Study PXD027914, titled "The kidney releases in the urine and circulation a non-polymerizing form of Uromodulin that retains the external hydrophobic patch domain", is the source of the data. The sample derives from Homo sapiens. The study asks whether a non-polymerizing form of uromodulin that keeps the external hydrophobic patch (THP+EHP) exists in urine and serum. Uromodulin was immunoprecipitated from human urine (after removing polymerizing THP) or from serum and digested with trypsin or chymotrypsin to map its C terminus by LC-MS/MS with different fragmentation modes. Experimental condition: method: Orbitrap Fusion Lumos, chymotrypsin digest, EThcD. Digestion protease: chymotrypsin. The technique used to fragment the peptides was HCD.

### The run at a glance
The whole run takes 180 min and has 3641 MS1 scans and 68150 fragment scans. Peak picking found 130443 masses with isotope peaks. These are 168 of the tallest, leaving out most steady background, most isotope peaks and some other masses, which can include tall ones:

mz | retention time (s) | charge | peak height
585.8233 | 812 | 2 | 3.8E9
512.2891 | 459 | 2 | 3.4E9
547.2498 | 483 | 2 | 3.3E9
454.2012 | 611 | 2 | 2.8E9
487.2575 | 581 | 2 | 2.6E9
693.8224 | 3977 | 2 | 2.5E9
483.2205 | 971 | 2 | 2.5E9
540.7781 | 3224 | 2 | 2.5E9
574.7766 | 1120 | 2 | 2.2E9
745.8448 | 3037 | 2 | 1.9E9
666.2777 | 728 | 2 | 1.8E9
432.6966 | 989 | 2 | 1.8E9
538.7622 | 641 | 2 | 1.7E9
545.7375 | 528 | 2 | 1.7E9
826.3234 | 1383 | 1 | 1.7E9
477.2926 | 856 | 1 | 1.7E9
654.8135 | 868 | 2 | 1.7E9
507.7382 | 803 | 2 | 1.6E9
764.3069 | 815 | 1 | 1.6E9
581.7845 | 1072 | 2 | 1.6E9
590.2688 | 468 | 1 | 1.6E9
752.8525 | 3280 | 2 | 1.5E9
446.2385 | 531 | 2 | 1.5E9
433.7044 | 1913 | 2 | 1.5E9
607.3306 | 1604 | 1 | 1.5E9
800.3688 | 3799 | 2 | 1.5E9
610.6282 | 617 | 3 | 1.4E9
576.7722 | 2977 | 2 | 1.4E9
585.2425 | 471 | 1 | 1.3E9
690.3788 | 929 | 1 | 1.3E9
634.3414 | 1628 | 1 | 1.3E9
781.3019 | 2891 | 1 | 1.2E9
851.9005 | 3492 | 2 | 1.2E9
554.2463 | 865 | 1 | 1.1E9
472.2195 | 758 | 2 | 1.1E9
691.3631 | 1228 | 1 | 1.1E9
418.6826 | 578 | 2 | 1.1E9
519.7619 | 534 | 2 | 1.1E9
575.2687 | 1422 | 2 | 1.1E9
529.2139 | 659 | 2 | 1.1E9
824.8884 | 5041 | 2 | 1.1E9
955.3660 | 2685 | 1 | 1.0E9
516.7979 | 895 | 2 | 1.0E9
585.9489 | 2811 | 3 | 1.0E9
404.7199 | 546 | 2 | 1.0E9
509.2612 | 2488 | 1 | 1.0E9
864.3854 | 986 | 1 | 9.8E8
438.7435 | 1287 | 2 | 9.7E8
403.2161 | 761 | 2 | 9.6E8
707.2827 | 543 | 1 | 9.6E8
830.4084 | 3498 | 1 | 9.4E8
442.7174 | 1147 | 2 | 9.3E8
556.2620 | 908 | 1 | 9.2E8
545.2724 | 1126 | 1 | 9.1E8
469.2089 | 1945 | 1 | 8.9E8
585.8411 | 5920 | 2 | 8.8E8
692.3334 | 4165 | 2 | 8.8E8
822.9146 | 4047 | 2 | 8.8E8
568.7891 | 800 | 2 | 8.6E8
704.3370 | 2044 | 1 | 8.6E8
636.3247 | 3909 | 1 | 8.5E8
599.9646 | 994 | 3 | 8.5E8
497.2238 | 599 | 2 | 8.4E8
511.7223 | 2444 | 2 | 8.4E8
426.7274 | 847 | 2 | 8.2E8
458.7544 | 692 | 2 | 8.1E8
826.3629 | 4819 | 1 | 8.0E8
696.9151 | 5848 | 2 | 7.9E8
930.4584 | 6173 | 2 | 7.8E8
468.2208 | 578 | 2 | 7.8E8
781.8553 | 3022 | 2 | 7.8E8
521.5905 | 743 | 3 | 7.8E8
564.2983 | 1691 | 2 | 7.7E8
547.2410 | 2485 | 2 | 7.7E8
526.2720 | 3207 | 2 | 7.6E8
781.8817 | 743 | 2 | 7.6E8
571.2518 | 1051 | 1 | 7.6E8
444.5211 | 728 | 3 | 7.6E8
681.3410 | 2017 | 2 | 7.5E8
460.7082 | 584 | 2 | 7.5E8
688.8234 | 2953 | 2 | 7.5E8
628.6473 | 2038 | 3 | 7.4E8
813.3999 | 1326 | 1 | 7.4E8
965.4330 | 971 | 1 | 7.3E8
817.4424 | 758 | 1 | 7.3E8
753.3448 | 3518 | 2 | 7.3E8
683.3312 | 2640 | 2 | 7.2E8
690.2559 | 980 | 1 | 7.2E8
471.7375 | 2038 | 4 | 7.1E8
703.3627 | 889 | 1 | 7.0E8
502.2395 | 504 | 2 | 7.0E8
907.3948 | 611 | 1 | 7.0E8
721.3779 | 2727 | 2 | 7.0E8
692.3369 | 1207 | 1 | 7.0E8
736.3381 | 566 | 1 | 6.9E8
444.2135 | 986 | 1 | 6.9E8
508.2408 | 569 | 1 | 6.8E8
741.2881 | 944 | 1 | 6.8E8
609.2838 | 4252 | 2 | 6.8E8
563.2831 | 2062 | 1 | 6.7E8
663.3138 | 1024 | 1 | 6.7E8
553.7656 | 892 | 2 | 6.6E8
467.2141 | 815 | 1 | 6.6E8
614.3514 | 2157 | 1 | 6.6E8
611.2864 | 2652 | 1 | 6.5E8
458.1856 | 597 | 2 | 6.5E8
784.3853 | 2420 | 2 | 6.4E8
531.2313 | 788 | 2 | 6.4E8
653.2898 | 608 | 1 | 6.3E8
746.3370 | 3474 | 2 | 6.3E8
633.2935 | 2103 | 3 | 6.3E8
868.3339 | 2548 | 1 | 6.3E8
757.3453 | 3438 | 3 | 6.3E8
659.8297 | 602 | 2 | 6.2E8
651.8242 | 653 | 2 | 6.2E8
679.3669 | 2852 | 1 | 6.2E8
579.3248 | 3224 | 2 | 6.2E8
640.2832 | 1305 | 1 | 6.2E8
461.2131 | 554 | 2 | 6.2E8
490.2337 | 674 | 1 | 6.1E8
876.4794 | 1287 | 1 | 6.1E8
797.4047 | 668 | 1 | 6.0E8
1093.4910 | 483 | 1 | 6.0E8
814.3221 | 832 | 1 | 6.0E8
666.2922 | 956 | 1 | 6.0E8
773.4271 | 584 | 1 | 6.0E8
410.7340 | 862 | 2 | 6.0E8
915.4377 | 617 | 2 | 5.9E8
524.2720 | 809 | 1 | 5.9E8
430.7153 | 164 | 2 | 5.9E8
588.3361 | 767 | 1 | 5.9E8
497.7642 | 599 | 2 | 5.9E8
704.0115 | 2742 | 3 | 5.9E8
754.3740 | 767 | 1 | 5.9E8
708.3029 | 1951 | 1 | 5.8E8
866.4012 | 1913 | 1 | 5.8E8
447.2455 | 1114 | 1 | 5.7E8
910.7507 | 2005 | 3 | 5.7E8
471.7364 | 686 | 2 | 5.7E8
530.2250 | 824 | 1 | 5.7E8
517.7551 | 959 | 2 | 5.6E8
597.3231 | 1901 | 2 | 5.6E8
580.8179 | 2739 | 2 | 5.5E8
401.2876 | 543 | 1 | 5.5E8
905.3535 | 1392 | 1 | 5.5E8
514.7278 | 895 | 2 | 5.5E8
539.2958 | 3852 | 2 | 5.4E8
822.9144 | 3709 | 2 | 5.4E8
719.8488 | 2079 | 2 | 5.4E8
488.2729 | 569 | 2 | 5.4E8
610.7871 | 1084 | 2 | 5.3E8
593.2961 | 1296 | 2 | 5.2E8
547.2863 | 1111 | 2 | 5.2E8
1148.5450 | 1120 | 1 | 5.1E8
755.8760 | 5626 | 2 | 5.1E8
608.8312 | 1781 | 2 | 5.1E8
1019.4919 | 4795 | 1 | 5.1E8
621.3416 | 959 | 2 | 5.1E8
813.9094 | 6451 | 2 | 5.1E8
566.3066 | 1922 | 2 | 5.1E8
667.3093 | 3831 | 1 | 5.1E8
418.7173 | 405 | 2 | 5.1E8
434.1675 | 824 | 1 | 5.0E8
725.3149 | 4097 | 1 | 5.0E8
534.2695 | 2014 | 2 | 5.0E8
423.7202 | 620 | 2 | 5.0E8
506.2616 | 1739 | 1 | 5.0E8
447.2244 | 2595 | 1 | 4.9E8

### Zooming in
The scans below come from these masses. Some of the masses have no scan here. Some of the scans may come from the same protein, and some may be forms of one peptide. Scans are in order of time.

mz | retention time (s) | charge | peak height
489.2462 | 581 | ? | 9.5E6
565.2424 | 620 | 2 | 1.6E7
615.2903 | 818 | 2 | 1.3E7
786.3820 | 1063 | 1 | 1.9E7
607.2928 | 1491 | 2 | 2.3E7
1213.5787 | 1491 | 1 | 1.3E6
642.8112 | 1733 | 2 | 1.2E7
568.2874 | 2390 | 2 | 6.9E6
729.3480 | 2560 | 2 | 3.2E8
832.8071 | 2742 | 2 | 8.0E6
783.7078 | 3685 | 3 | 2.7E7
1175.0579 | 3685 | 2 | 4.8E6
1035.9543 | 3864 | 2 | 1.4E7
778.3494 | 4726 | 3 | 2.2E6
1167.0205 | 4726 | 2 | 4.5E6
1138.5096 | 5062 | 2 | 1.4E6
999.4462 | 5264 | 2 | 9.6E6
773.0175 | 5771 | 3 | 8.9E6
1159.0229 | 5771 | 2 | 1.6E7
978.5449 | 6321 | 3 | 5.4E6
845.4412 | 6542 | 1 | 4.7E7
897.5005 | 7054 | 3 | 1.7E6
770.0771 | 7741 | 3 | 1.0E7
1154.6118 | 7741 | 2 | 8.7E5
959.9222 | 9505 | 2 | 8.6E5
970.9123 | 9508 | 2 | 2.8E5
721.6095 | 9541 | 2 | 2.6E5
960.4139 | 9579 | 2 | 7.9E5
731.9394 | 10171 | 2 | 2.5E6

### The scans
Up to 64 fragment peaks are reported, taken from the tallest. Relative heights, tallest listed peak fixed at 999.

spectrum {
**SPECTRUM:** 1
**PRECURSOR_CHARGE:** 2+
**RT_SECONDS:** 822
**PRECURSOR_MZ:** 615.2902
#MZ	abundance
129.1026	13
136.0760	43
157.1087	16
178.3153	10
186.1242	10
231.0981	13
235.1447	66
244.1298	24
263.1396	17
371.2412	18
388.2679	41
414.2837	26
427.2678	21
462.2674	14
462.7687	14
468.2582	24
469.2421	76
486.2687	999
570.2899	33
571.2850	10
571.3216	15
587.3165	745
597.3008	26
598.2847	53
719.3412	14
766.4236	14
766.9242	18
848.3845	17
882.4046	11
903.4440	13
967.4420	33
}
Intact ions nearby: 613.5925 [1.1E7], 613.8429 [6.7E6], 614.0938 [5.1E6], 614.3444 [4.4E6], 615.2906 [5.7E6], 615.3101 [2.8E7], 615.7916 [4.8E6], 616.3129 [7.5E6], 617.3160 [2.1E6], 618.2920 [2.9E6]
Ions assigned: y9 (967.4420); b2 (263.1396); b8 (882.4046); y2-18 (231.0981); y9-64 (903.4440); a2 (235.1447); imm(Y) (136.0760)
Match: VYGGETKM(ox)VET [very low]

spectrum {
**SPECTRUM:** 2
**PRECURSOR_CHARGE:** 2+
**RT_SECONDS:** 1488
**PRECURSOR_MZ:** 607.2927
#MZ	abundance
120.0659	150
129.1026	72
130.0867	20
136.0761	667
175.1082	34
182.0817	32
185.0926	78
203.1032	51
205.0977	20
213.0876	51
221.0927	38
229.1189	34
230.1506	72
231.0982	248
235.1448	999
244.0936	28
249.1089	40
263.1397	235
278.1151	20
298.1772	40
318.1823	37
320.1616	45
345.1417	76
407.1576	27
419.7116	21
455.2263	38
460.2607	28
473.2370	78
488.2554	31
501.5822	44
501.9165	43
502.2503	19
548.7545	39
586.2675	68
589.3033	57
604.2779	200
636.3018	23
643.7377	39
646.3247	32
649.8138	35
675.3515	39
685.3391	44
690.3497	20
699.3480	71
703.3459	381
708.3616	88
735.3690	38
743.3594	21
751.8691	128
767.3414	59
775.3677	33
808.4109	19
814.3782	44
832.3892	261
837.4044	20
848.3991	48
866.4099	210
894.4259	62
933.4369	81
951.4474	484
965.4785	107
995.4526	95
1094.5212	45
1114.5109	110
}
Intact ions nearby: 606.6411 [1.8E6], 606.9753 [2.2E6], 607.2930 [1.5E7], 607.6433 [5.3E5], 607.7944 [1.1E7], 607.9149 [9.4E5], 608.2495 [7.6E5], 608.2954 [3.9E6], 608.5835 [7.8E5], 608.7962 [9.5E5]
Ions assigned: y1 (120.0659); y2 (249.1089); y6 (708.3616); y7 (837.4044); y8 (894.4259); y9 (951.4474); y10 (1114.5109); b2 (263.1397); b3 (320.1616); b7 (735.3690); b8 (866.4099); b9 (965.4785); b10 (1094.5212); y2-18 (231.0982); y5-18 (589.3033); y6-18 (690.3497); y9-18 (933.4369); y10-18^2+ (548.7545); b8-18 (848.3991); a2 (235.1448); int. YG (221.0927); int. VE (229.1189); int. TK (230.1506); int. GGE (244.0936); int. YGG (278.1151); int. GGET (345.1417); int. YGGE (407.1576); int. TKMV (460.2607); int. KMVE (488.2554); imm(Y) (136.0761)
Match: VYGGETKMVET [high]

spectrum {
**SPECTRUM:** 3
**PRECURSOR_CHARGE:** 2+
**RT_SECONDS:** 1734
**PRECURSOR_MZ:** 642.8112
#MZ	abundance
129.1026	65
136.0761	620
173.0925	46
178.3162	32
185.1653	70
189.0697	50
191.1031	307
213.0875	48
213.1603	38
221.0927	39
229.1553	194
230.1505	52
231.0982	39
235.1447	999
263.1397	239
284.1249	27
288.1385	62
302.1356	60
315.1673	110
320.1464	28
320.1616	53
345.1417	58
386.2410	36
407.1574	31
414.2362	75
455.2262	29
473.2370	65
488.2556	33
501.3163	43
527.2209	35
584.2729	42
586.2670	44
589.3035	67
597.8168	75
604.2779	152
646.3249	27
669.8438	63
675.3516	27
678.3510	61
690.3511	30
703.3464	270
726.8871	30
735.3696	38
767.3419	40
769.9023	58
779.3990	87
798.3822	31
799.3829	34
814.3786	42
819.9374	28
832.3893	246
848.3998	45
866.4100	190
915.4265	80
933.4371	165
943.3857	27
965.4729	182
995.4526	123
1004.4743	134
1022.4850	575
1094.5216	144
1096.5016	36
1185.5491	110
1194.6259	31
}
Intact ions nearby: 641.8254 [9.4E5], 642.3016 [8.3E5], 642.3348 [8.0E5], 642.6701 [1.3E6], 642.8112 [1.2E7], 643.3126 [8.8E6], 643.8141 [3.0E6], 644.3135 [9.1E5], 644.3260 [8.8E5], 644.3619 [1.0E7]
Compared with scan 2, the neutral mass is about 71.04 Da heavier. The peaks in common include scan 2's b2, b3, b7, b8, b9 and b10. Moved by the same mass: that scan's y1 to 191.1031 (y2 here), y2 to 320.1464 (y3 here), y6 to 779.3990 (y7 here), y9 to 1022.4850 (y10 here), y10 to 1185.5491 (y11 here).
Ions assigned: y2 (191.1031); y3 (320.1464); y6 (678.3510); y7 (779.3990); y10 (1022.4850); y11 (1185.5491); b2 (263.1397); b3 (320.1616); b7 (735.3696); b8 (866.4100); b9 (965.4729); b10 (1094.5216); y2-18 (173.0925); y3-18 (302.1356); y10-18 (1004.4743); y11-18^2+ (584.2729); b8-18 (848.3998); a2 (235.1447); int. ET-18 (213.0875); int. YG (221.0927); int. TK (230.1505); int. ET (231.0982); int. GGET (345.1417); int. YGGE (407.1574); int. KMVE (488.2556); imm(Y) (136.0761)
Match: VYGGETKMVETA [high]

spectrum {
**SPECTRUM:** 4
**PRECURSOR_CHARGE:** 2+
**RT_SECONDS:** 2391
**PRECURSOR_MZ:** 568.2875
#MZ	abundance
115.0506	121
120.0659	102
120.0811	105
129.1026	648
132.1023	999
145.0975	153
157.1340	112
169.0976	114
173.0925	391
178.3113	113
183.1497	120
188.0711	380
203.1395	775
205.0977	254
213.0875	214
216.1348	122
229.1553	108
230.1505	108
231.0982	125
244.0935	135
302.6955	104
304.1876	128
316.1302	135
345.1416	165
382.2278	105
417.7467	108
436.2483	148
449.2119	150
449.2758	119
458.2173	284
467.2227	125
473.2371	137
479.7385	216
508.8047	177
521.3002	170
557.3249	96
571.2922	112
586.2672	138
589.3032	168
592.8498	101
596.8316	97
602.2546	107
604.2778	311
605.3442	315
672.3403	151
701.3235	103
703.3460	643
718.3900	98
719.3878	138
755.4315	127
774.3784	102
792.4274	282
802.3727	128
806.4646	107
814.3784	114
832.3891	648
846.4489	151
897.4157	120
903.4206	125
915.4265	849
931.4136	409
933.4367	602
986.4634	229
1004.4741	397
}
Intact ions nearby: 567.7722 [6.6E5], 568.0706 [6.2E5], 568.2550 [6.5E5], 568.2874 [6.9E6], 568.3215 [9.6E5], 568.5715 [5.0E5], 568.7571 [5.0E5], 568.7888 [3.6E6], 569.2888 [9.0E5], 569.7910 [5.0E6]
Ions assigned: y1 (132.1023); y2 (203.1395); y3 (304.1876); b2 (115.0506); b3 (244.0935); b4 (345.1416); b5 (473.2371); b6 (604.2778); b7 (703.3460); b8 (832.3891); b9 (933.4367); b9^2+ (467.2227); b10 (1004.4741); b6-18 (586.2672); b8-18 (814.3784); b9-18 (915.4265); b9-18^2+ (458.2173); b10-18 (986.4634); int. TA-28 (145.0975); int. TA (173.0925); int. ET-18 (213.0875); int. TK (230.1505); int. ET (231.0982)
Match: GGETKMVETAL [high]

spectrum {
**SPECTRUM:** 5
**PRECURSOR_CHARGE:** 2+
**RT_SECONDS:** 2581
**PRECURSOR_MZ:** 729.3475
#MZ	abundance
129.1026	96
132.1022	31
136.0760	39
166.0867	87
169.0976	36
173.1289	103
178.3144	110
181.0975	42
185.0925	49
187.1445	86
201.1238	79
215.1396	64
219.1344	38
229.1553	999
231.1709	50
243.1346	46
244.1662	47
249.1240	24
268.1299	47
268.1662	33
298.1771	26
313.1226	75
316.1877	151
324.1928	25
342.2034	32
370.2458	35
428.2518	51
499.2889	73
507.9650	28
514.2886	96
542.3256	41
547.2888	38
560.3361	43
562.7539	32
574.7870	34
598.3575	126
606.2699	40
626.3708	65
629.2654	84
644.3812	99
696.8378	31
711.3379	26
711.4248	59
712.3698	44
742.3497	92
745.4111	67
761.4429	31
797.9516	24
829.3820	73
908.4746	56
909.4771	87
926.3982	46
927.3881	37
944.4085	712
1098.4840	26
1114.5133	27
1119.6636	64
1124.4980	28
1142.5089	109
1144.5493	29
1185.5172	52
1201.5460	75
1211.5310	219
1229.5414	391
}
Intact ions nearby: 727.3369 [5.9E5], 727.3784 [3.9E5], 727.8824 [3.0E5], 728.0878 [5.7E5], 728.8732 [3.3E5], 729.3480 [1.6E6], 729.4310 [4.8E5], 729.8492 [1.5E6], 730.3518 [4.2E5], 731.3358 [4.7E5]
Ions assigned: y1 (132.1022); y2 (229.1553); y3 (316.1877); y5 (514.2886); b5 (629.2654); b6 (742.3497); b7 (829.3820); b8 (944.4085); b10 (1142.5089); b11 (1229.5414); y3-18 (298.1771); b8-18 (926.3982); b8-17 (927.3881); b10-18 (1124.4980); b10-18^2+ (562.7539); b11-18 (1211.5310); b11-18^2+ (606.2699); a10 (1114.5133); a11 (1201.5460); int. IS-28 (173.1289); int. SP (185.0925); int. IS (201.1238)
Match: N(deam)NRENISDPTSPL [low] / NNREN(deam)ISDPTSPL [very low] / NN(deam)RENISDPTSPL [very low]
The site of the modification is ambiguous.

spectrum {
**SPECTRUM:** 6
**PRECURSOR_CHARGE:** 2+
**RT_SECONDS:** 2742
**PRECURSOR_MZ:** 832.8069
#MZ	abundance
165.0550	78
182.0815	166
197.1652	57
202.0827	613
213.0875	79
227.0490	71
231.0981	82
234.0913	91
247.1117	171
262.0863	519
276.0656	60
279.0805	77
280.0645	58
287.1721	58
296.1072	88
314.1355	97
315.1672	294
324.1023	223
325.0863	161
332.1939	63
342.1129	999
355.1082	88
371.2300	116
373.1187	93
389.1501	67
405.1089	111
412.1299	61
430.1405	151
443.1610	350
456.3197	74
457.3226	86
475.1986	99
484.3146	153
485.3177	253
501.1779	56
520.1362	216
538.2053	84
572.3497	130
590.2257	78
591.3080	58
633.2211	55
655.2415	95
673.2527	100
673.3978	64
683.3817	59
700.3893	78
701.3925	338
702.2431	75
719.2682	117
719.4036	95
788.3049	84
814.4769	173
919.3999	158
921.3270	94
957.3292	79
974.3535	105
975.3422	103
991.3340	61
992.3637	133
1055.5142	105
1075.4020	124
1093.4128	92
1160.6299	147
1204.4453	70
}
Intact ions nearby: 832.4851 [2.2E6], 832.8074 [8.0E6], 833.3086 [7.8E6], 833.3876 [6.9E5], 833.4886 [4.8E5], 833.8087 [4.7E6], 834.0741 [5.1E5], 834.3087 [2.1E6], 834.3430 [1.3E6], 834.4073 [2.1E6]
Ions assigned: y1 (182.0815); y2 (342.1129); y3 (443.1610); y5 (673.2527); b2 (202.0827); b3 (315.1672); b4 (475.1986); b5 (590.2257); b6 (719.2682); b8 (921.3270); b9 (992.3637); b10 (1093.4128); y2-18 (324.1023); y5-18 (655.2415); b6-17 (702.2431); b9-18 (974.3535); b9-17 (975.3422); b11-18 (1204.4453); a3 (287.1721); int. TE-18 (213.0875); int. TE (231.0981); int. TC(cam)-28 (234.0913); int. TC(cam) (262.0863); int. C(cam)D (276.0656); int. IC(cam)D (389.1501); int. C(cam)DE (405.1089); int. C(cam)DED (520.1362)
Match: SNIC(cam)DEDSATETC(cam)Y [high]

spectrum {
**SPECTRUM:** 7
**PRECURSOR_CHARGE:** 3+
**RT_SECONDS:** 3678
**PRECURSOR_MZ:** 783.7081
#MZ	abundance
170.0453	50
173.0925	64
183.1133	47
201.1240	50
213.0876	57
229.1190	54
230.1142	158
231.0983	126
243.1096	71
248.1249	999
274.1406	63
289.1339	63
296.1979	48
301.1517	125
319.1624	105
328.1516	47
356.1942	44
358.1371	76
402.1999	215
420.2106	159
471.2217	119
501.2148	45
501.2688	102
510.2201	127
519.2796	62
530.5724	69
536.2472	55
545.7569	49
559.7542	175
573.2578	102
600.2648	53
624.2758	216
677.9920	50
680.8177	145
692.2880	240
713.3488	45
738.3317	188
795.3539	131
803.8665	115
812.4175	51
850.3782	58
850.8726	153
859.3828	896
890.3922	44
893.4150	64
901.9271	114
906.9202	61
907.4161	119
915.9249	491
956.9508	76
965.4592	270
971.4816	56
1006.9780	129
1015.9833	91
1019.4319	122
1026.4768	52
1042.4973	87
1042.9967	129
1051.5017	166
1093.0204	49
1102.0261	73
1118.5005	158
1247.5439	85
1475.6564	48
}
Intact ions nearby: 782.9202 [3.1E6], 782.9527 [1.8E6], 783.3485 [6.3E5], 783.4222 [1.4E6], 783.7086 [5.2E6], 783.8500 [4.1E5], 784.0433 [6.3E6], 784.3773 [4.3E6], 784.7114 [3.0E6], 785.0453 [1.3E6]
Ions assigned: y2 (248.1249); y3 (319.1624); y4 (420.2106); y5 (519.2796); b2 (289.1339); b5 (692.2880); b7 (890.3922); b8 (1019.4319); b8^2+ (510.2201); b9 (1118.5005); b9^2+ (559.7542); b10 (1247.5439); b10^2+ (624.2758); b11^2+ (680.8177); b12 (1475.6564); b12^2+ (738.3317); b13^2+ (795.3539); b14^2+ (859.3828); b15^2+ (915.9249); b16^2+ (965.4592); b17^2+ (1015.9833); b18^2+ (1051.5017); b19^2+ (1102.0261); y2-18 (230.1142); y2-17 (231.0983); y3-18 (301.1517); y4-18 (402.1999); y5-18 (501.2688); y9-18 (971.4816); b8-18^2+ (501.2148); b14-18^2+ (850.3782); b14-17^2+ (850.8726); b15-18^2+ (906.9202); b15-17^2+ (907.4161); b16-17^2+ (956.9508); b17-18^2+ (1006.9780); b18-18^2+ (1042.4973); b18-17^2+ (1042.9967); b19-18^2+ (1093.0204); int. TA (173.0925); int. VT-18 (183.1133); int. VT (201.1240); int. DP (213.0876); int. EV (229.1190); int. NQ (243.1096); int. TAT (274.1406); int. PTE (328.1516); int. NQI (356.1942); int. DNQ (358.1371); int. LDNQ (471.2217)
Match: C(cam)KKC(cam)DPTEVELDNQIVTATQ [high]

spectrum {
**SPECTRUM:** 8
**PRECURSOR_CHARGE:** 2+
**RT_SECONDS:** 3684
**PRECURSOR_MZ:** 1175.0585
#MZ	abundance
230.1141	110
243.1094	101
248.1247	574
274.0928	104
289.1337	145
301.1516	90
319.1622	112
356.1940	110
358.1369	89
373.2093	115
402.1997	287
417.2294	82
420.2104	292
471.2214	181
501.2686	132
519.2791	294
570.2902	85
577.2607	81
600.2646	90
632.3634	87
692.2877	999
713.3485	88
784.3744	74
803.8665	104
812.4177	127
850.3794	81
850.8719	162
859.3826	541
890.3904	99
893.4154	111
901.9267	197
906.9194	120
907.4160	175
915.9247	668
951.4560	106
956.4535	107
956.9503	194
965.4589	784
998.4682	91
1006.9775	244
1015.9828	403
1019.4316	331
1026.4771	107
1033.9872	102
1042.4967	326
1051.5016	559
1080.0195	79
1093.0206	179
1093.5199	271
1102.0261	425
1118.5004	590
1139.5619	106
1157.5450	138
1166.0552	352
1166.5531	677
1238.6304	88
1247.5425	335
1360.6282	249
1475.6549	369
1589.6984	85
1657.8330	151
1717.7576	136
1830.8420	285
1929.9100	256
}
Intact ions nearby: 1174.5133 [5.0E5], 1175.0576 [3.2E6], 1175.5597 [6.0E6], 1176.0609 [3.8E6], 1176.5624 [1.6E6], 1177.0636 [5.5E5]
The same neutral mass as scan 7, in a different charge state and at about the same time. Shared peaks include that scan's b16^2+, b17^2+, b18^2+, b19^2+, y2, y3, y4 and y5.
Ions assigned: y2 (248.1247); y3 (319.1622); y4 (420.2104); y5 (519.2791); y6 (632.3634); y15 (1657.8330); b2 (289.1337); b3 (417.2294); b4 (577.2607); b5 (692.2877); b7 (890.3904); b8 (1019.4316); b9 (1118.5004); b10 (1247.5425); b11 (1360.6282); b12 (1475.6549); b13 (1589.6984); b14 (1717.7576); b14^2+ (859.3826); b15 (1830.8420); b15^2+ (915.9247); b16 (1929.9100); b16^2+ (965.4589); b17^2+ (1015.9828); b18^2+ (1051.5016); b19^2+ (1102.0261); y2-18 (230.1141); y3-18 (301.1516); y4-18 (402.1997); y5-18 (501.2686); b14-18^2+ (850.3794); b14-17^2+ (850.8719); b15-18^2+ (906.9194); b15-17^2+ (907.4160); b16-18^2+ (956.4535); b16-17^2+ (956.9503); b17-18^2+ (1006.9775); b18-18^2+ (1042.4967); b19-18^2+ (1093.0206); b19-17^2+ (1093.5199); prec-18^2+ (1166.0552); prec-17^2+ (1166.5531); int. NQ (243.1094); int. NQI (356.1940); int. DNQ (358.1369); int. VTAT (373.2093); int. LDNQ (471.2214)
Match: C(cam)KKC(cam)DPTEVELDNQIVTATQ [high]

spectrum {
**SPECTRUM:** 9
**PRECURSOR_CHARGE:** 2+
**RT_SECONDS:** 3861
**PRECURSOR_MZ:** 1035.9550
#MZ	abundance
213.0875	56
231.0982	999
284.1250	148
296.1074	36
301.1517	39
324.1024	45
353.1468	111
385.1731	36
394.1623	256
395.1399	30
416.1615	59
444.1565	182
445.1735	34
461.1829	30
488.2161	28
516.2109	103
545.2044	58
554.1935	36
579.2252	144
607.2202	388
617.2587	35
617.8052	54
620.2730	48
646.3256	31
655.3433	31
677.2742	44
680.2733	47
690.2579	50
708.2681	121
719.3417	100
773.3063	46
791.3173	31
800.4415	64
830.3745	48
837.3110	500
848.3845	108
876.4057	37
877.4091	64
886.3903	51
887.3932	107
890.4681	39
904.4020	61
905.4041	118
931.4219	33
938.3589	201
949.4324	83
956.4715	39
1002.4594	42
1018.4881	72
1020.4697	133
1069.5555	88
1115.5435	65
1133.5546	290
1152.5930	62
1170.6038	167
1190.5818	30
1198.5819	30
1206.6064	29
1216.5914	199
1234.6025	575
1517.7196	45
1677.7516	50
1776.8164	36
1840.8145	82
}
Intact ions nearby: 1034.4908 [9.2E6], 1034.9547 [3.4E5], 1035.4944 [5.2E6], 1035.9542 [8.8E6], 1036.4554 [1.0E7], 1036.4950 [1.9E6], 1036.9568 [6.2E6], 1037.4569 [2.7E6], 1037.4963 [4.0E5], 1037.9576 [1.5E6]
Ions assigned: y2 (231.0982); y3 (394.1623); y4 (554.1935); y7 (837.3110); y8 (938.3589); b6 (620.2730); b7 (719.3417); b8 (848.3845); b9 (949.4324); b10 (1020.4697); b11 (1133.5546); b12 (1234.6025); b12^2+ (617.8052); b15 (1517.7196); b16 (1677.7516); b17 (1840.8145); y2-18 (213.0875); y5-18 (607.2202); y16-18^2+ (905.4041); b7-64 (655.3433); b8-18 (830.3745); b9-18 (931.4219); b10-64 (956.4715); b10-18 (1002.4594); b11-64 (1069.5555); b11-18 (1115.5435); b12-64 (1170.6038); b12-18 (1216.5914); b17-64 (1776.8164); a12 (1206.6064); int. PDA (284.1250); int. C(cam)Y-28 (296.1074); int. C(cam)Y (324.1024); int. TPDA (385.1731); int. AC(cam)Y (395.1399); int. PDAC(cam) (444.1565)
Match: GGETKM(ox)VETALTPDAC(cam)YPD [high]

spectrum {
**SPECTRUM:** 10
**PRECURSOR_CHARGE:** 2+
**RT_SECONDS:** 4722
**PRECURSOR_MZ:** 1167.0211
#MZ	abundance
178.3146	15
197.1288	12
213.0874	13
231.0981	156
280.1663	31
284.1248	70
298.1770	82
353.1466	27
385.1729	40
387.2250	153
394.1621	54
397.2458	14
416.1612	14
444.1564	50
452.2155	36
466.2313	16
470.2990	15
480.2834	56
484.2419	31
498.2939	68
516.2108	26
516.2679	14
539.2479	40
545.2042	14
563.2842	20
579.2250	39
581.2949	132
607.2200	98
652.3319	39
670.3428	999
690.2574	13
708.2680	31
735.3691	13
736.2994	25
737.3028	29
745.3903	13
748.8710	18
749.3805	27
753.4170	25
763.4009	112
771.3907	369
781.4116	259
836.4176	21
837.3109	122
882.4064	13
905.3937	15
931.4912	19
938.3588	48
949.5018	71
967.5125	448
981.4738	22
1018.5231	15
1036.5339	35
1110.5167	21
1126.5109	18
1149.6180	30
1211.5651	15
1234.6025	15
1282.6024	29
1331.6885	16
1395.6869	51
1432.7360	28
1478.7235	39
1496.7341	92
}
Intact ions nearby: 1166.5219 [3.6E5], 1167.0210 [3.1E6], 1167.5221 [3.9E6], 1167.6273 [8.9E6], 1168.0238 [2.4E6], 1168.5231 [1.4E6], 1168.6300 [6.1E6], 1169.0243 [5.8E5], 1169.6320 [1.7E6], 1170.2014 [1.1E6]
Against scan 9, the neutral mass is about 262.13 Da heavier. The peaks in common include scan 9's y2, y3, y7 and y8. Moved by the same mass: scan 9's b6 to 882.4064 (b8 here), b7 to 981.4738 (b9 here), b8 to 1110.5167 (b10 here), b9 to 1211.5651 (b11 here), b10 to 1282.6024 (b12 here).
Ions assigned: y2 (231.0981); y3 (394.1621); y7 (837.3109); y8 (938.3588); b7 (735.3691); b8 (882.4064); b9 (981.4738); b10 (1110.5167); b11 (1211.5651); b12 (1282.6024); b13 (1395.6869); b14 (1496.7341); b14^2+ (748.8710); y2-18 (213.0874); y5-18 (607.2200); b13-64 (1331.6885); b14-64 (1432.7360); b14-18 (1478.7235)
Match: VYGGETKM(ox)VETALTPDAC(cam)YPD [high]

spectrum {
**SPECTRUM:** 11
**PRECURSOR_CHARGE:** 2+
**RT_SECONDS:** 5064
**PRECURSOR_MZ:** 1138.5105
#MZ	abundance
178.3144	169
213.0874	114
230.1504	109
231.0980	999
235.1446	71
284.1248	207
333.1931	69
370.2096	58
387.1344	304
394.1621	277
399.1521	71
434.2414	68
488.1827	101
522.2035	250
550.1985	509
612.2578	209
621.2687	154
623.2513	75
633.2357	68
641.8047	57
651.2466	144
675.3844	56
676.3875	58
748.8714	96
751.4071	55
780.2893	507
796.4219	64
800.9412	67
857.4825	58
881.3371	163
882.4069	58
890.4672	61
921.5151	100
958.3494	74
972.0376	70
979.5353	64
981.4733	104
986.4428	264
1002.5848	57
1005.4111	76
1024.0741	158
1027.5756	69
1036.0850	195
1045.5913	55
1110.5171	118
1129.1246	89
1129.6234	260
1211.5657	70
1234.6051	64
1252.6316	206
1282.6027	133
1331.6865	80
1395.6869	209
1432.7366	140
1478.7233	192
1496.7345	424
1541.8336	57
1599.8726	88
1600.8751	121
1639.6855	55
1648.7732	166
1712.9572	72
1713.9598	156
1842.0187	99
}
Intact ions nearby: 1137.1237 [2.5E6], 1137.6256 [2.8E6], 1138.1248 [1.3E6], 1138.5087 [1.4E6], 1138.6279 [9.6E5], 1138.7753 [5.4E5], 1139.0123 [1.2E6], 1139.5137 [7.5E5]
Relative to scan 10, the neutral mass is about 57.02 Da lighter. The peaks in common include that scan's b10, b11, b12, b13, b14, b14^2+, y2 and y3. Shifted by that mass: that scan's y7 to 780.2893, y8 to 881.3371.
Ions assigned: y2 (231.0980); y3 (394.1621); y7 (780.2893); y8 (881.3371); b8 (882.4069); b9 (981.4733); b10 (1110.5171); b11 (1211.5657); b12 (1282.6027); b12^2+ (641.8047); b13 (1395.6869); b14 (1496.7345); b14^2+ (748.8714); y2-18 (213.0874); y5-18 (550.1985); b13-64 (1331.6865); b14-64 (1432.7366); b14-18 (1478.7233); a2 (235.1446); int. TK (230.1504); int. PDA (284.1248); int. PDAC (387.1344)
Match: VYGGETKM(ox)VETALTPDACYPD [fairly high]

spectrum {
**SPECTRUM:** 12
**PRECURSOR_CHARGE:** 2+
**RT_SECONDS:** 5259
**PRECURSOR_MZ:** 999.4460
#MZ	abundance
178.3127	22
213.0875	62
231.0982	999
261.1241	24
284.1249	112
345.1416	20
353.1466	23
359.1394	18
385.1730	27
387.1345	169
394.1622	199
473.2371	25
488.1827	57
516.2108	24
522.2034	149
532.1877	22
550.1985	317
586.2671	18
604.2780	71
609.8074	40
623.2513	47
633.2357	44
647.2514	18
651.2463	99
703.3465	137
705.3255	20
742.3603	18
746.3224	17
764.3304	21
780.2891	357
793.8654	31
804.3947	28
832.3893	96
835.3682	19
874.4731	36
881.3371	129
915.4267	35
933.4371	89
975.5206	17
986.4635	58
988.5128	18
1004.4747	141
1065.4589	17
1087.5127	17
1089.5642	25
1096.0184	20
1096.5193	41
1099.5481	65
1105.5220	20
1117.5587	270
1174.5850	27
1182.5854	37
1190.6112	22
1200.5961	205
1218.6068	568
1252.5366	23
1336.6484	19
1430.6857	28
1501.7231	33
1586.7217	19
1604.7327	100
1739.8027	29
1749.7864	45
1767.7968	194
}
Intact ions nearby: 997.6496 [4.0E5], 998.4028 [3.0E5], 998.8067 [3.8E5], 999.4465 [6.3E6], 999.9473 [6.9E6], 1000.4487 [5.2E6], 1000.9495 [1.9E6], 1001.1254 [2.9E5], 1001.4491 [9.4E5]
Relative to scan 9, the neutral mass is about 73.02 Da lighter. Recurring here: scan 9's y2 and y3. Moved by the same mass: scan 9's b16 to 1604.7327, b17 to 1767.7968.
Ions assigned: y2 (231.0982); y3 (394.1622); y7 (780.2891); y8 (881.3371); y10 (1065.4589); b4 (345.1416); b5 (473.2371); b6 (604.2780); b7 (703.3465); b8 (832.3893); b9 (933.4371); b10 (1004.4747); b11 (1117.5587); b12 (1218.6068); b12^2+ (609.8074); b14 (1430.6857); b15 (1501.7231); b16 (1604.7327); b17 (1767.7968); y2-18 (213.0875); y5-18 (550.1985); b6-18 (586.2671); b9-18 (915.4267); b10-18 (986.4635); b11-18 (1099.5481); b12-18 (1200.5961); b15-18^2+ (742.3603); b16-18 (1586.7217); b16-18^2+ (793.8654); b17-18 (1749.7864); a8 (804.3947); a11 (1089.5642); a12 (1190.6112); a17 (1739.8027); int. YP (261.1241); int. PDA (284.1249); int. TPDA (385.1730); int. PDAC (387.1345); int. PDACYP (647.2514)
Match: GGETKMVETALTPDACYPD [high]

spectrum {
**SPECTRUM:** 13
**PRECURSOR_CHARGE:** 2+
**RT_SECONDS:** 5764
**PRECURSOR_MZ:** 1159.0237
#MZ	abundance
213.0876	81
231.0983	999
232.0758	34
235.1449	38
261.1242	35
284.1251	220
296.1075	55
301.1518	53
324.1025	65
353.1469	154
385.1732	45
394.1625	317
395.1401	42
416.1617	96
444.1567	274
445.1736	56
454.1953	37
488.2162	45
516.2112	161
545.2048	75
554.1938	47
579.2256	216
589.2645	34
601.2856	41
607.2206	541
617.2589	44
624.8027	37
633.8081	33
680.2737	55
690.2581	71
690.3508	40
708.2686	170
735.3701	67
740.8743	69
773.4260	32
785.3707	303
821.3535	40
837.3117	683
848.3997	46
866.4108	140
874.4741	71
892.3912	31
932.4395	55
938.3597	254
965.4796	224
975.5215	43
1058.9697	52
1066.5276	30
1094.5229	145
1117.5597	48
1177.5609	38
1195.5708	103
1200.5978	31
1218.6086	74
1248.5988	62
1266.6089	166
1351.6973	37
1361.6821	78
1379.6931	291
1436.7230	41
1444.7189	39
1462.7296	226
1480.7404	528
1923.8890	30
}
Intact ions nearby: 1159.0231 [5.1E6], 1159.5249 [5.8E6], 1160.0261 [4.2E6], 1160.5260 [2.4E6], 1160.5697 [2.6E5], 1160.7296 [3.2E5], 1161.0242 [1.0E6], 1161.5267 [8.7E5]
Against scan 10, the neutral mass is about 15.99 Da lighter. The peaks in common include that scan's b7, y2, y3, y7 and y8. Shifted by that mass: scan 10's b8 to 866.4108, b9 to 965.4796, b10 to 1094.5229, b11 to 1195.5708, b12 to 1266.6089.
Ions assigned: y2 (231.0983); y3 (394.1625); y4 (554.1938); y7 (837.3117); y8 (938.3597); b7 (735.3701); b8 (866.4108); b9 (965.4796); b10 (1094.5229); b11 (1195.5708); b12 (1266.6089); b12^2+ (633.8081); b13 (1379.6931); b13^2+ (690.3508); b14 (1480.7404); b14^2+ (740.8743); b18 (1923.8890); y2-18 (213.0876); y5-18 (607.2206); b5-18 (488.2162); b6-18 (589.2645); b8-18 (848.3997); b11-18 (1177.5609); b12-18 (1248.5988); b12-18^2+ (624.8027); b13-18 (1361.6821); b14-18 (1462.7296); a2 (235.1449); a10 (1066.5276); a13 (1351.6973); int. AC(cam) (232.0758); int. YP (261.1242); int. PDA (284.1251); int. C(cam)Y-28 (296.1075); int. C(cam)Y (324.1025); int. TPDA (385.1732); int. AC(cam)Y (395.1401); int. PDAC(cam) (444.1567)
Match: VYGGETKMVETALTPDAC(cam)YPD [high]

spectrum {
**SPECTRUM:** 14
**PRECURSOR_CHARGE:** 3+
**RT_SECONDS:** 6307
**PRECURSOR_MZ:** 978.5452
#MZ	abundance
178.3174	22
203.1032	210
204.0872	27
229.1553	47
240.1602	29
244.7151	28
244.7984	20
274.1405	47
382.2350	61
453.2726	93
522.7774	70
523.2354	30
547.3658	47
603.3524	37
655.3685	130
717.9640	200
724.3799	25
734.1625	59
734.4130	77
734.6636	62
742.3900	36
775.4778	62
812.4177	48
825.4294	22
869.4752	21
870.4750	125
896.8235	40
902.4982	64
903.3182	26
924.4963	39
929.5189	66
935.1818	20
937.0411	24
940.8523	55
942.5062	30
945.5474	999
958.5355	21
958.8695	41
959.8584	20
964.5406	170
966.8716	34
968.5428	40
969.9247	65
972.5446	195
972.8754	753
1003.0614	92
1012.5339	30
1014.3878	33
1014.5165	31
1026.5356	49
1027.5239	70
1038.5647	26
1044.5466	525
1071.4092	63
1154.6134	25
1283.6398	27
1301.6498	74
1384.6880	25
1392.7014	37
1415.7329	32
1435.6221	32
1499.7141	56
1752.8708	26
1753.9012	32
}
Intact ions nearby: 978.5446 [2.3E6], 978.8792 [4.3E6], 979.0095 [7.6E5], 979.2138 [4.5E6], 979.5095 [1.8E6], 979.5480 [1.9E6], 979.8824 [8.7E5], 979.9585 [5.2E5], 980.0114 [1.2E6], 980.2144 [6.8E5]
Ions assigned: y2 (229.1553); y9^2+ (547.3658); y12^2+ (717.9640); y13^2+ (775.4778); y16^2+ (945.5474); y17^2+ (1003.0614); y20^2+ (1154.6134); b8 (929.5189); b9 (1044.5466); b9^2+ (522.7774); b12 (1384.6880); b13 (1499.7141); y16-17^2+ (937.0411); b9-18 (1026.5356); b9-17 (1027.5239); prec-18^3+ (972.5446); prec-17^3+ (972.8754)
Match: SRIIRSSEDPNEDIVERNIRIIVPL [fairly high]

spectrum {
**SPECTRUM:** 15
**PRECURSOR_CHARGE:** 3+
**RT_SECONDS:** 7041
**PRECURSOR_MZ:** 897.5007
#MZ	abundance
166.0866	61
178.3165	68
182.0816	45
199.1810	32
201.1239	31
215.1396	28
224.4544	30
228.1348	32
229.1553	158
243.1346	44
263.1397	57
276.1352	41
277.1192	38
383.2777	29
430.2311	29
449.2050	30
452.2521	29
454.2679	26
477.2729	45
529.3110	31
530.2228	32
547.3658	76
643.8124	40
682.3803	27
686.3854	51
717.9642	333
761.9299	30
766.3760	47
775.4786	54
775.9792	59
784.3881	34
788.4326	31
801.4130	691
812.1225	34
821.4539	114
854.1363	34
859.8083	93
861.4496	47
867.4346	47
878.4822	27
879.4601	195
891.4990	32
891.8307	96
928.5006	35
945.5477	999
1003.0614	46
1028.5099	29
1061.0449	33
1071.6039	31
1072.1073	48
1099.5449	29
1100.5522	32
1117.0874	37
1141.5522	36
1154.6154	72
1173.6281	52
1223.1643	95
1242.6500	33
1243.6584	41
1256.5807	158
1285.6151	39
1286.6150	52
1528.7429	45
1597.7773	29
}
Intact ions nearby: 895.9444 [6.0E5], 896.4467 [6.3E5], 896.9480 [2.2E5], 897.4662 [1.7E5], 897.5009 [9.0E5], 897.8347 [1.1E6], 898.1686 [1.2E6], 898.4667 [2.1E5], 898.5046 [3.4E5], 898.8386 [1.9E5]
Compared with scan 14, this peptide measures about 243.13 Da lighter. Recurring here: that scan's y2, y9^2+, y12^2+, y13^2+, y16^2+, y17^2+ and y20^2+. Moved by the same mass: scan 14's b8 to 686.3854 (b6 here), b9 to 801.4130 (b7 here), b12 to 1141.5522 (b10 here), b13 to 1256.5807 (b11 here).
Ions assigned: y2 (229.1553); y9^2+ (547.3658); y12^2+ (717.9642); y13^2+ (775.4786); y16^2+ (945.5477); y17^2+ (1003.0614); y20^2+ (1154.6154); y22^3+ (859.8083); b3 (383.2777); b6 (686.3854); b7 (801.4130); b10 (1141.5522); b11 (1256.5807); b14 (1597.7773); b7-17 (784.3881); b19-17^2+ (1117.0874); b20-17^2+ (1173.6281); b21-17^2+ (1223.1643); a2 (199.1810); prec-18^3+ (891.4990); prec-17^3+ (891.8307); int. NI (228.1348); y13^2+ isotope (775.9792)
Match: IIRSSEDPNEDIVERNIRIIVPL [fairly high]

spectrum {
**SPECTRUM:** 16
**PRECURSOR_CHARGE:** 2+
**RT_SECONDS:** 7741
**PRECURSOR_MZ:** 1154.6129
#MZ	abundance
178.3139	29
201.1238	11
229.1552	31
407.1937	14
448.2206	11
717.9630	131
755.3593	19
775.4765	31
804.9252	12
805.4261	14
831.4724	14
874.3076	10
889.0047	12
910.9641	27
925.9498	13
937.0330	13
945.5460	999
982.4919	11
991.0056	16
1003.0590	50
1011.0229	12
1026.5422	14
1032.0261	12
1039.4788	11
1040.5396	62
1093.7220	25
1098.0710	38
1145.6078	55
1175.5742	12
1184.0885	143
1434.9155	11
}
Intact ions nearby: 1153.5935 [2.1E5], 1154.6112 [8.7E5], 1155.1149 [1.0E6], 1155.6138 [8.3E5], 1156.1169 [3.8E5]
Relative to scan 15, this peptide measures about 382.27 Da lighter. Recurring here: scan 15's y2, y12^2+, y13^2+, y16^2+ and y17^2+. Shifted by that mass: scan 15's b11 to 874.3076 (b8 here).
Ions assigned: y2 (229.1552); y9 (1093.7220); y12 (1434.9155); y12^2+ (717.9630); y13^2+ (775.4765); y16^2+ (945.5460); y17^2+ (1003.0590); b8 (874.3076); b17^2+ (991.0056); b18^2+ (1040.5396); y16-17^2+ (937.0330); b16-17^2+ (925.9498); b17-17^2+ (982.4919); b18-17^2+ (1032.0261); prec-18^2+ (1145.6078)
Match: SSEDPNEDIVERNIRIIVPL [fairly high]

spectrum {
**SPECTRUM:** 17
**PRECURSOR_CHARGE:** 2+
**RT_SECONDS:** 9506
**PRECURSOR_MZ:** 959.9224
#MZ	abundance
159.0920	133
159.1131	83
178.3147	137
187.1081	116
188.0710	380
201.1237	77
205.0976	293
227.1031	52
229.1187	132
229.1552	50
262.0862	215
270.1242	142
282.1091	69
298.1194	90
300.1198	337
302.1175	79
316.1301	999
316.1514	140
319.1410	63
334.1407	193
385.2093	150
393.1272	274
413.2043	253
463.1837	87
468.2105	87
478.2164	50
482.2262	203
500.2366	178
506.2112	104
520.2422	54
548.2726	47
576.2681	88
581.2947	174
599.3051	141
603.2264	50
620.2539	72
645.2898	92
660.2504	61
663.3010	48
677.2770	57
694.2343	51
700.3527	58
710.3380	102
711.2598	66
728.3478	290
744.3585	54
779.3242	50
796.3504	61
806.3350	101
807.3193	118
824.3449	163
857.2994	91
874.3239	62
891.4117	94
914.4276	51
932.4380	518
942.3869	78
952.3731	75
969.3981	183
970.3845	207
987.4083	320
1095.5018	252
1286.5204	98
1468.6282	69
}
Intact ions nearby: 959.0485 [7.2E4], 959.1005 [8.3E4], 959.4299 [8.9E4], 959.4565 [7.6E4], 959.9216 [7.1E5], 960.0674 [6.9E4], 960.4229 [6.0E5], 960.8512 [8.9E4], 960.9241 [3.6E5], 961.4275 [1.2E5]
Ions assigned: y1 (205.0976); y2 (334.1407); y4 (520.2422); y8 (932.4380); y9 (1095.5018); b2 (262.0862); b3 (393.1272); b4 (506.2112); b5 (620.2539); b6 (677.2770); b7 (824.3449); b8 (987.4083); b11 (1286.5204); y2-18 (316.1301); y8-18 (914.4276); b5-17 (603.2264); b6-17 (660.2504); b7-18 (806.3350); b7-17 (807.3193); b8-18 (969.3981); b8-17 (970.3845); b13-18 (1468.6282); a4 (478.2164); a7 (796.3504); int. SV-28 (159.1131); int. SV (187.1081); int. IS (201.1237); int. DI (229.1187); int. PSD-18 (282.1091); int. PSD (300.1198); int. SDI (316.1514); int. NGF (319.1410); int. PSDI (413.2043); int. YPSD (463.1837); int. PSDIS (500.2366); int. PSDISV (599.3051); imm(W) (159.0920)
Match: TC(cam)MINGFYPSDISVEW [high]

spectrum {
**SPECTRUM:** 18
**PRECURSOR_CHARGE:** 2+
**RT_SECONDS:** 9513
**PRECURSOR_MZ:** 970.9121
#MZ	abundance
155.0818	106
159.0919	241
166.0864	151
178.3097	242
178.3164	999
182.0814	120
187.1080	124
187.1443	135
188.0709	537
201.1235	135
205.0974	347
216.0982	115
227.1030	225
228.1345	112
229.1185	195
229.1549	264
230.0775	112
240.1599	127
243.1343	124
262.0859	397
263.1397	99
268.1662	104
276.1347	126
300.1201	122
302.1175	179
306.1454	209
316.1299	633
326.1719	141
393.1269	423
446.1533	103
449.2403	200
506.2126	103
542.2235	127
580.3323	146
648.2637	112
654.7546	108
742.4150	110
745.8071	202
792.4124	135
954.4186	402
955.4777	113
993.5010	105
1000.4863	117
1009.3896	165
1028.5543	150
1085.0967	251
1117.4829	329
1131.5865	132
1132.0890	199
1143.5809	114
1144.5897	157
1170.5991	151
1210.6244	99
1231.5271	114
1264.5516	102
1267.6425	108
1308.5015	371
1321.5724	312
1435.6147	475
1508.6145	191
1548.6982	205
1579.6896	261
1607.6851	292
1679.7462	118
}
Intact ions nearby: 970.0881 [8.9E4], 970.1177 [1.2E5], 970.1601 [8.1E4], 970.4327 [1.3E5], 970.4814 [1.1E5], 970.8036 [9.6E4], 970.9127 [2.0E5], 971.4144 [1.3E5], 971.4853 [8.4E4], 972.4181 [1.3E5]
Against scan 17, this peptide measures about 21.98 Da heavier. The peaks in common include that scan's b2, b3, b4 and y1. Shifted by that mass: that scan's b11 to 1308.5015, y8 to 954.4186, y9 to 1117.4829.
Ions assigned: y1 (205.0974); y8 (954.4186); y9 (1117.4829); y10 (1264.5516); y11 (1321.5724); y12 (1435.6147); y13 (1548.6982); y14 (1679.7462); b2 (262.0859); b3 (393.1269); b4 (506.2126); b11 (1308.5015); b13 (1508.6145); b14 (1607.6851); y2-18 (316.1299); a14 (1579.6896); imm(W) (159.0919)
Match: TC(cam)MINGFYPSDISVEW + a sodium ion in place of a proton (+21.982 Da) (site open) [fairly high]

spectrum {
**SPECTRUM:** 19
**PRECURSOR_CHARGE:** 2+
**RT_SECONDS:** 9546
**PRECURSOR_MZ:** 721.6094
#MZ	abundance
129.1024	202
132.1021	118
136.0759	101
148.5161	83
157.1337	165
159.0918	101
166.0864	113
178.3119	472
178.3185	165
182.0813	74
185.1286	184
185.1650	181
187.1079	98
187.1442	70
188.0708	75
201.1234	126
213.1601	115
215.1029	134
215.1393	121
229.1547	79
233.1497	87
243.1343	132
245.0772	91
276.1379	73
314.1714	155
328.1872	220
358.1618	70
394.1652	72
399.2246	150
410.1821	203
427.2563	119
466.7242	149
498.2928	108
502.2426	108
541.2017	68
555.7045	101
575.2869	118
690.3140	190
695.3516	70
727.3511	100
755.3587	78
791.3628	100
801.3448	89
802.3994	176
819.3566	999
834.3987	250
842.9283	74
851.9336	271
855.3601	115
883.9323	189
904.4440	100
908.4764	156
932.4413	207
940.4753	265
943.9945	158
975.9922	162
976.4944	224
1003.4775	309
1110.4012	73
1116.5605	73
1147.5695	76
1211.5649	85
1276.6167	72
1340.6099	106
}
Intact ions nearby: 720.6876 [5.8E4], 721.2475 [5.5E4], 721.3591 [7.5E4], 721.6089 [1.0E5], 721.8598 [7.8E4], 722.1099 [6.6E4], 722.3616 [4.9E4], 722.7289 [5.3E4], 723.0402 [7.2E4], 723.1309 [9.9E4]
Ions assigned: no ion series assigned
Match: no reliable match

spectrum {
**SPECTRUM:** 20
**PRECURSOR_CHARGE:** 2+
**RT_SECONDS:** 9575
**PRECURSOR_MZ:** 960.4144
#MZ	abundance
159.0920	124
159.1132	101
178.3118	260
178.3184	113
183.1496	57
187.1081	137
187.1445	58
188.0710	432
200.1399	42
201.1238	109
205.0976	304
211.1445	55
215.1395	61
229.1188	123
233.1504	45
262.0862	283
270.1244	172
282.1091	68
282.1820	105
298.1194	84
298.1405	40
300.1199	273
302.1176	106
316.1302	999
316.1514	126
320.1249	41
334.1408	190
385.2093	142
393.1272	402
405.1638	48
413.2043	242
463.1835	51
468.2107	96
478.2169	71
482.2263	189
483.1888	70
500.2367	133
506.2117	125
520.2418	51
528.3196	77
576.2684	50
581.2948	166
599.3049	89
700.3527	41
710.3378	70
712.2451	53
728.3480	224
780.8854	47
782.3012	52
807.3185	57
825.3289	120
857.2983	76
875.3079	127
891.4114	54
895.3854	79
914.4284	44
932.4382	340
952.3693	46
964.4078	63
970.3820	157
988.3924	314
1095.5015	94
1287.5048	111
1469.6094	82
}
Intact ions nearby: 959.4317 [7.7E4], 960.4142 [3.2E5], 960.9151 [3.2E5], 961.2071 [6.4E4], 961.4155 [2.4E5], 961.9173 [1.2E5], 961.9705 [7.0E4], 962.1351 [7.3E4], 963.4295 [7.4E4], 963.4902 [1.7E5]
Compared with scan 17, the neutral mass is about 0.98 Da heavier. The peaks in common include scan 17's b2, b3, b4, y1, y2, y4, y8 and y9. Moved by the same mass: scan 17's b7 to 825.3289, b8 to 988.3924, b11 to 1287.5048.
Ions assigned: y1 (205.0976); y2 (334.1408); y4 (520.2418); y8 (932.4382); y9 (1095.5015); b2 (262.0862); b3 (393.1272); b4 (506.2117); b7 (825.3289); b8 (988.3924); b11 (1287.5048); y2-18 (316.1302); y8-18 (914.4284); b7-18 (807.3185); b8-18 (970.3820); b13-18 (1469.6094); a4 (478.2169); int. SV-28 (159.1132); int. SV (187.1081); int. IS (201.1238); int. IN(deam) (229.1188); int. PSD-18 (282.1091); int. SDI-18 (298.1405); int. PSD (300.1199); int. SDI (316.1514); int. N(deam)GF (320.1249); int. C(cam)MI (405.1638); int. PSDI (413.2043); int. YPSD (463.1835); int. N(deam)GFY (483.1888); int. PSDIS (500.2367); int. PSDISV (599.3049); imm(W) (159.0920)
Match: TC(cam)MIN(deam)GFYPSDISVEW [fairly high]

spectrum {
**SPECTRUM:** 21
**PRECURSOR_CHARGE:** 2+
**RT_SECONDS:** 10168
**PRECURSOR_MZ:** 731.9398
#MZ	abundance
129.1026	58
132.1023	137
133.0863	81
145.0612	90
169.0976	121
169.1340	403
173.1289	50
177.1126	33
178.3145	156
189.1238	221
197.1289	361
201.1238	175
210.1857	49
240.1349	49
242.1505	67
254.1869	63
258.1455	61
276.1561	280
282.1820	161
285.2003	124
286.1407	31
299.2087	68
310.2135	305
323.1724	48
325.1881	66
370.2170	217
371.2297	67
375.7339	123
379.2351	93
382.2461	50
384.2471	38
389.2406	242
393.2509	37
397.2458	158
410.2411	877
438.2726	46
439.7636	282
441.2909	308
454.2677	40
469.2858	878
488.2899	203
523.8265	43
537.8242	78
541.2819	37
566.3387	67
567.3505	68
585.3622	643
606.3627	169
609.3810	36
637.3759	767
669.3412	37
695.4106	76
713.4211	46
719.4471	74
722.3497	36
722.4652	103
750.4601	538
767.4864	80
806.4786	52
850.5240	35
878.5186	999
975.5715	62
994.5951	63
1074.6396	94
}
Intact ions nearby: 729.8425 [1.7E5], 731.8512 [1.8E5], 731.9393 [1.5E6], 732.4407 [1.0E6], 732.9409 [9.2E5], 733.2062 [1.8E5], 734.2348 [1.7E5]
Ions assigned: no ion series assigned
Match: no confident match

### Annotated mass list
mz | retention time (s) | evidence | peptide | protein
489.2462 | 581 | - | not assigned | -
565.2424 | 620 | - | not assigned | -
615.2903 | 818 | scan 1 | VYGGETKM(ox)VET (only a guess) | JCHAIN, if the peptide is right
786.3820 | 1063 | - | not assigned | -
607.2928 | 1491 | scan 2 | VYGGETKMVET | JCHAIN
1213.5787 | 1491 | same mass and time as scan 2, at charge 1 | VYGGETKMVET | JCHAIN
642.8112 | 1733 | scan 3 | VYGGETKMVETA | JCHAIN
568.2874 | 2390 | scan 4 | GGETKMVETAL | JCHAIN
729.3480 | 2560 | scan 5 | N(deam)NRENISDPTSPL (site uncertain) | JCHAIN
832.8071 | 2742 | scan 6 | SNIC(cam)DEDSATETC(cam)Y | JCHAIN
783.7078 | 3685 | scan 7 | C(cam)KKC(cam)DPTEVELDNQIVTATQ | JCHAIN
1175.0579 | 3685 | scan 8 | C(cam)KKC(cam)DPTEVELDNQIVTATQ | JCHAIN
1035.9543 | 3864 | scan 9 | GGETKM(ox)VETALTPDAC(cam)YPD | JCHAIN
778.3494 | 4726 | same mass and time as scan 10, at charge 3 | VYGGETKM(ox)VETALTPDAC(cam)YPD | JCHAIN
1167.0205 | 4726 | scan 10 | VYGGETKM(ox)VETALTPDAC(cam)YPD | JCHAIN
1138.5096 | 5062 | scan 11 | VYGGETKM(ox)VETALTPDACYPD | JCHAIN
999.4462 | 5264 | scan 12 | GGETKMVETALTPDACYPD | JCHAIN
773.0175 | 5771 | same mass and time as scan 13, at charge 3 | VYGGETKMVETALTPDAC(cam)YPD | JCHAIN
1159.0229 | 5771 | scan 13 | VYGGETKMVETALTPDAC(cam)YPD | JCHAIN
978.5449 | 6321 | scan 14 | SRIIRSSEDPNEDIVERNIRIIVPL | JCHAIN
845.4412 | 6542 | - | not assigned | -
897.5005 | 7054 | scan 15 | IIRSSEDPNEDIVERNIRIIVPL | JCHAIN
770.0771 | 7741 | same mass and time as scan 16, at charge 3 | SSEDPNEDIVERNIRIIVPL | JCHAIN
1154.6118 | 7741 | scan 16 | SSEDPNEDIVERNIRIIVPL | JCHAIN
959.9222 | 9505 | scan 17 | TC(cam)MINGFYPSDISVEW | -
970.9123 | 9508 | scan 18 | TC(cam)MINGFYPSDISVEW with a sodium ion in place of a proton (+21.982 Da) (unlocalised) | -
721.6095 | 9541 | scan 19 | not assigned | -
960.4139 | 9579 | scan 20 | TC(cam)MIN(deam)GFYPSDISVEW | -
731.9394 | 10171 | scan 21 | not assigned | -

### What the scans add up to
- Scans 2, 3, 4, 5, 6, 7, 8, 9, 10, 11, 12, 13, 14, 15 and 16: 11 peptides of Immunoglobulin J chain (JCHAIN, P01591). These scans cover residues 42-79, 91-124 and 139-159 of its 159 residues. Scan 1 may belong here too.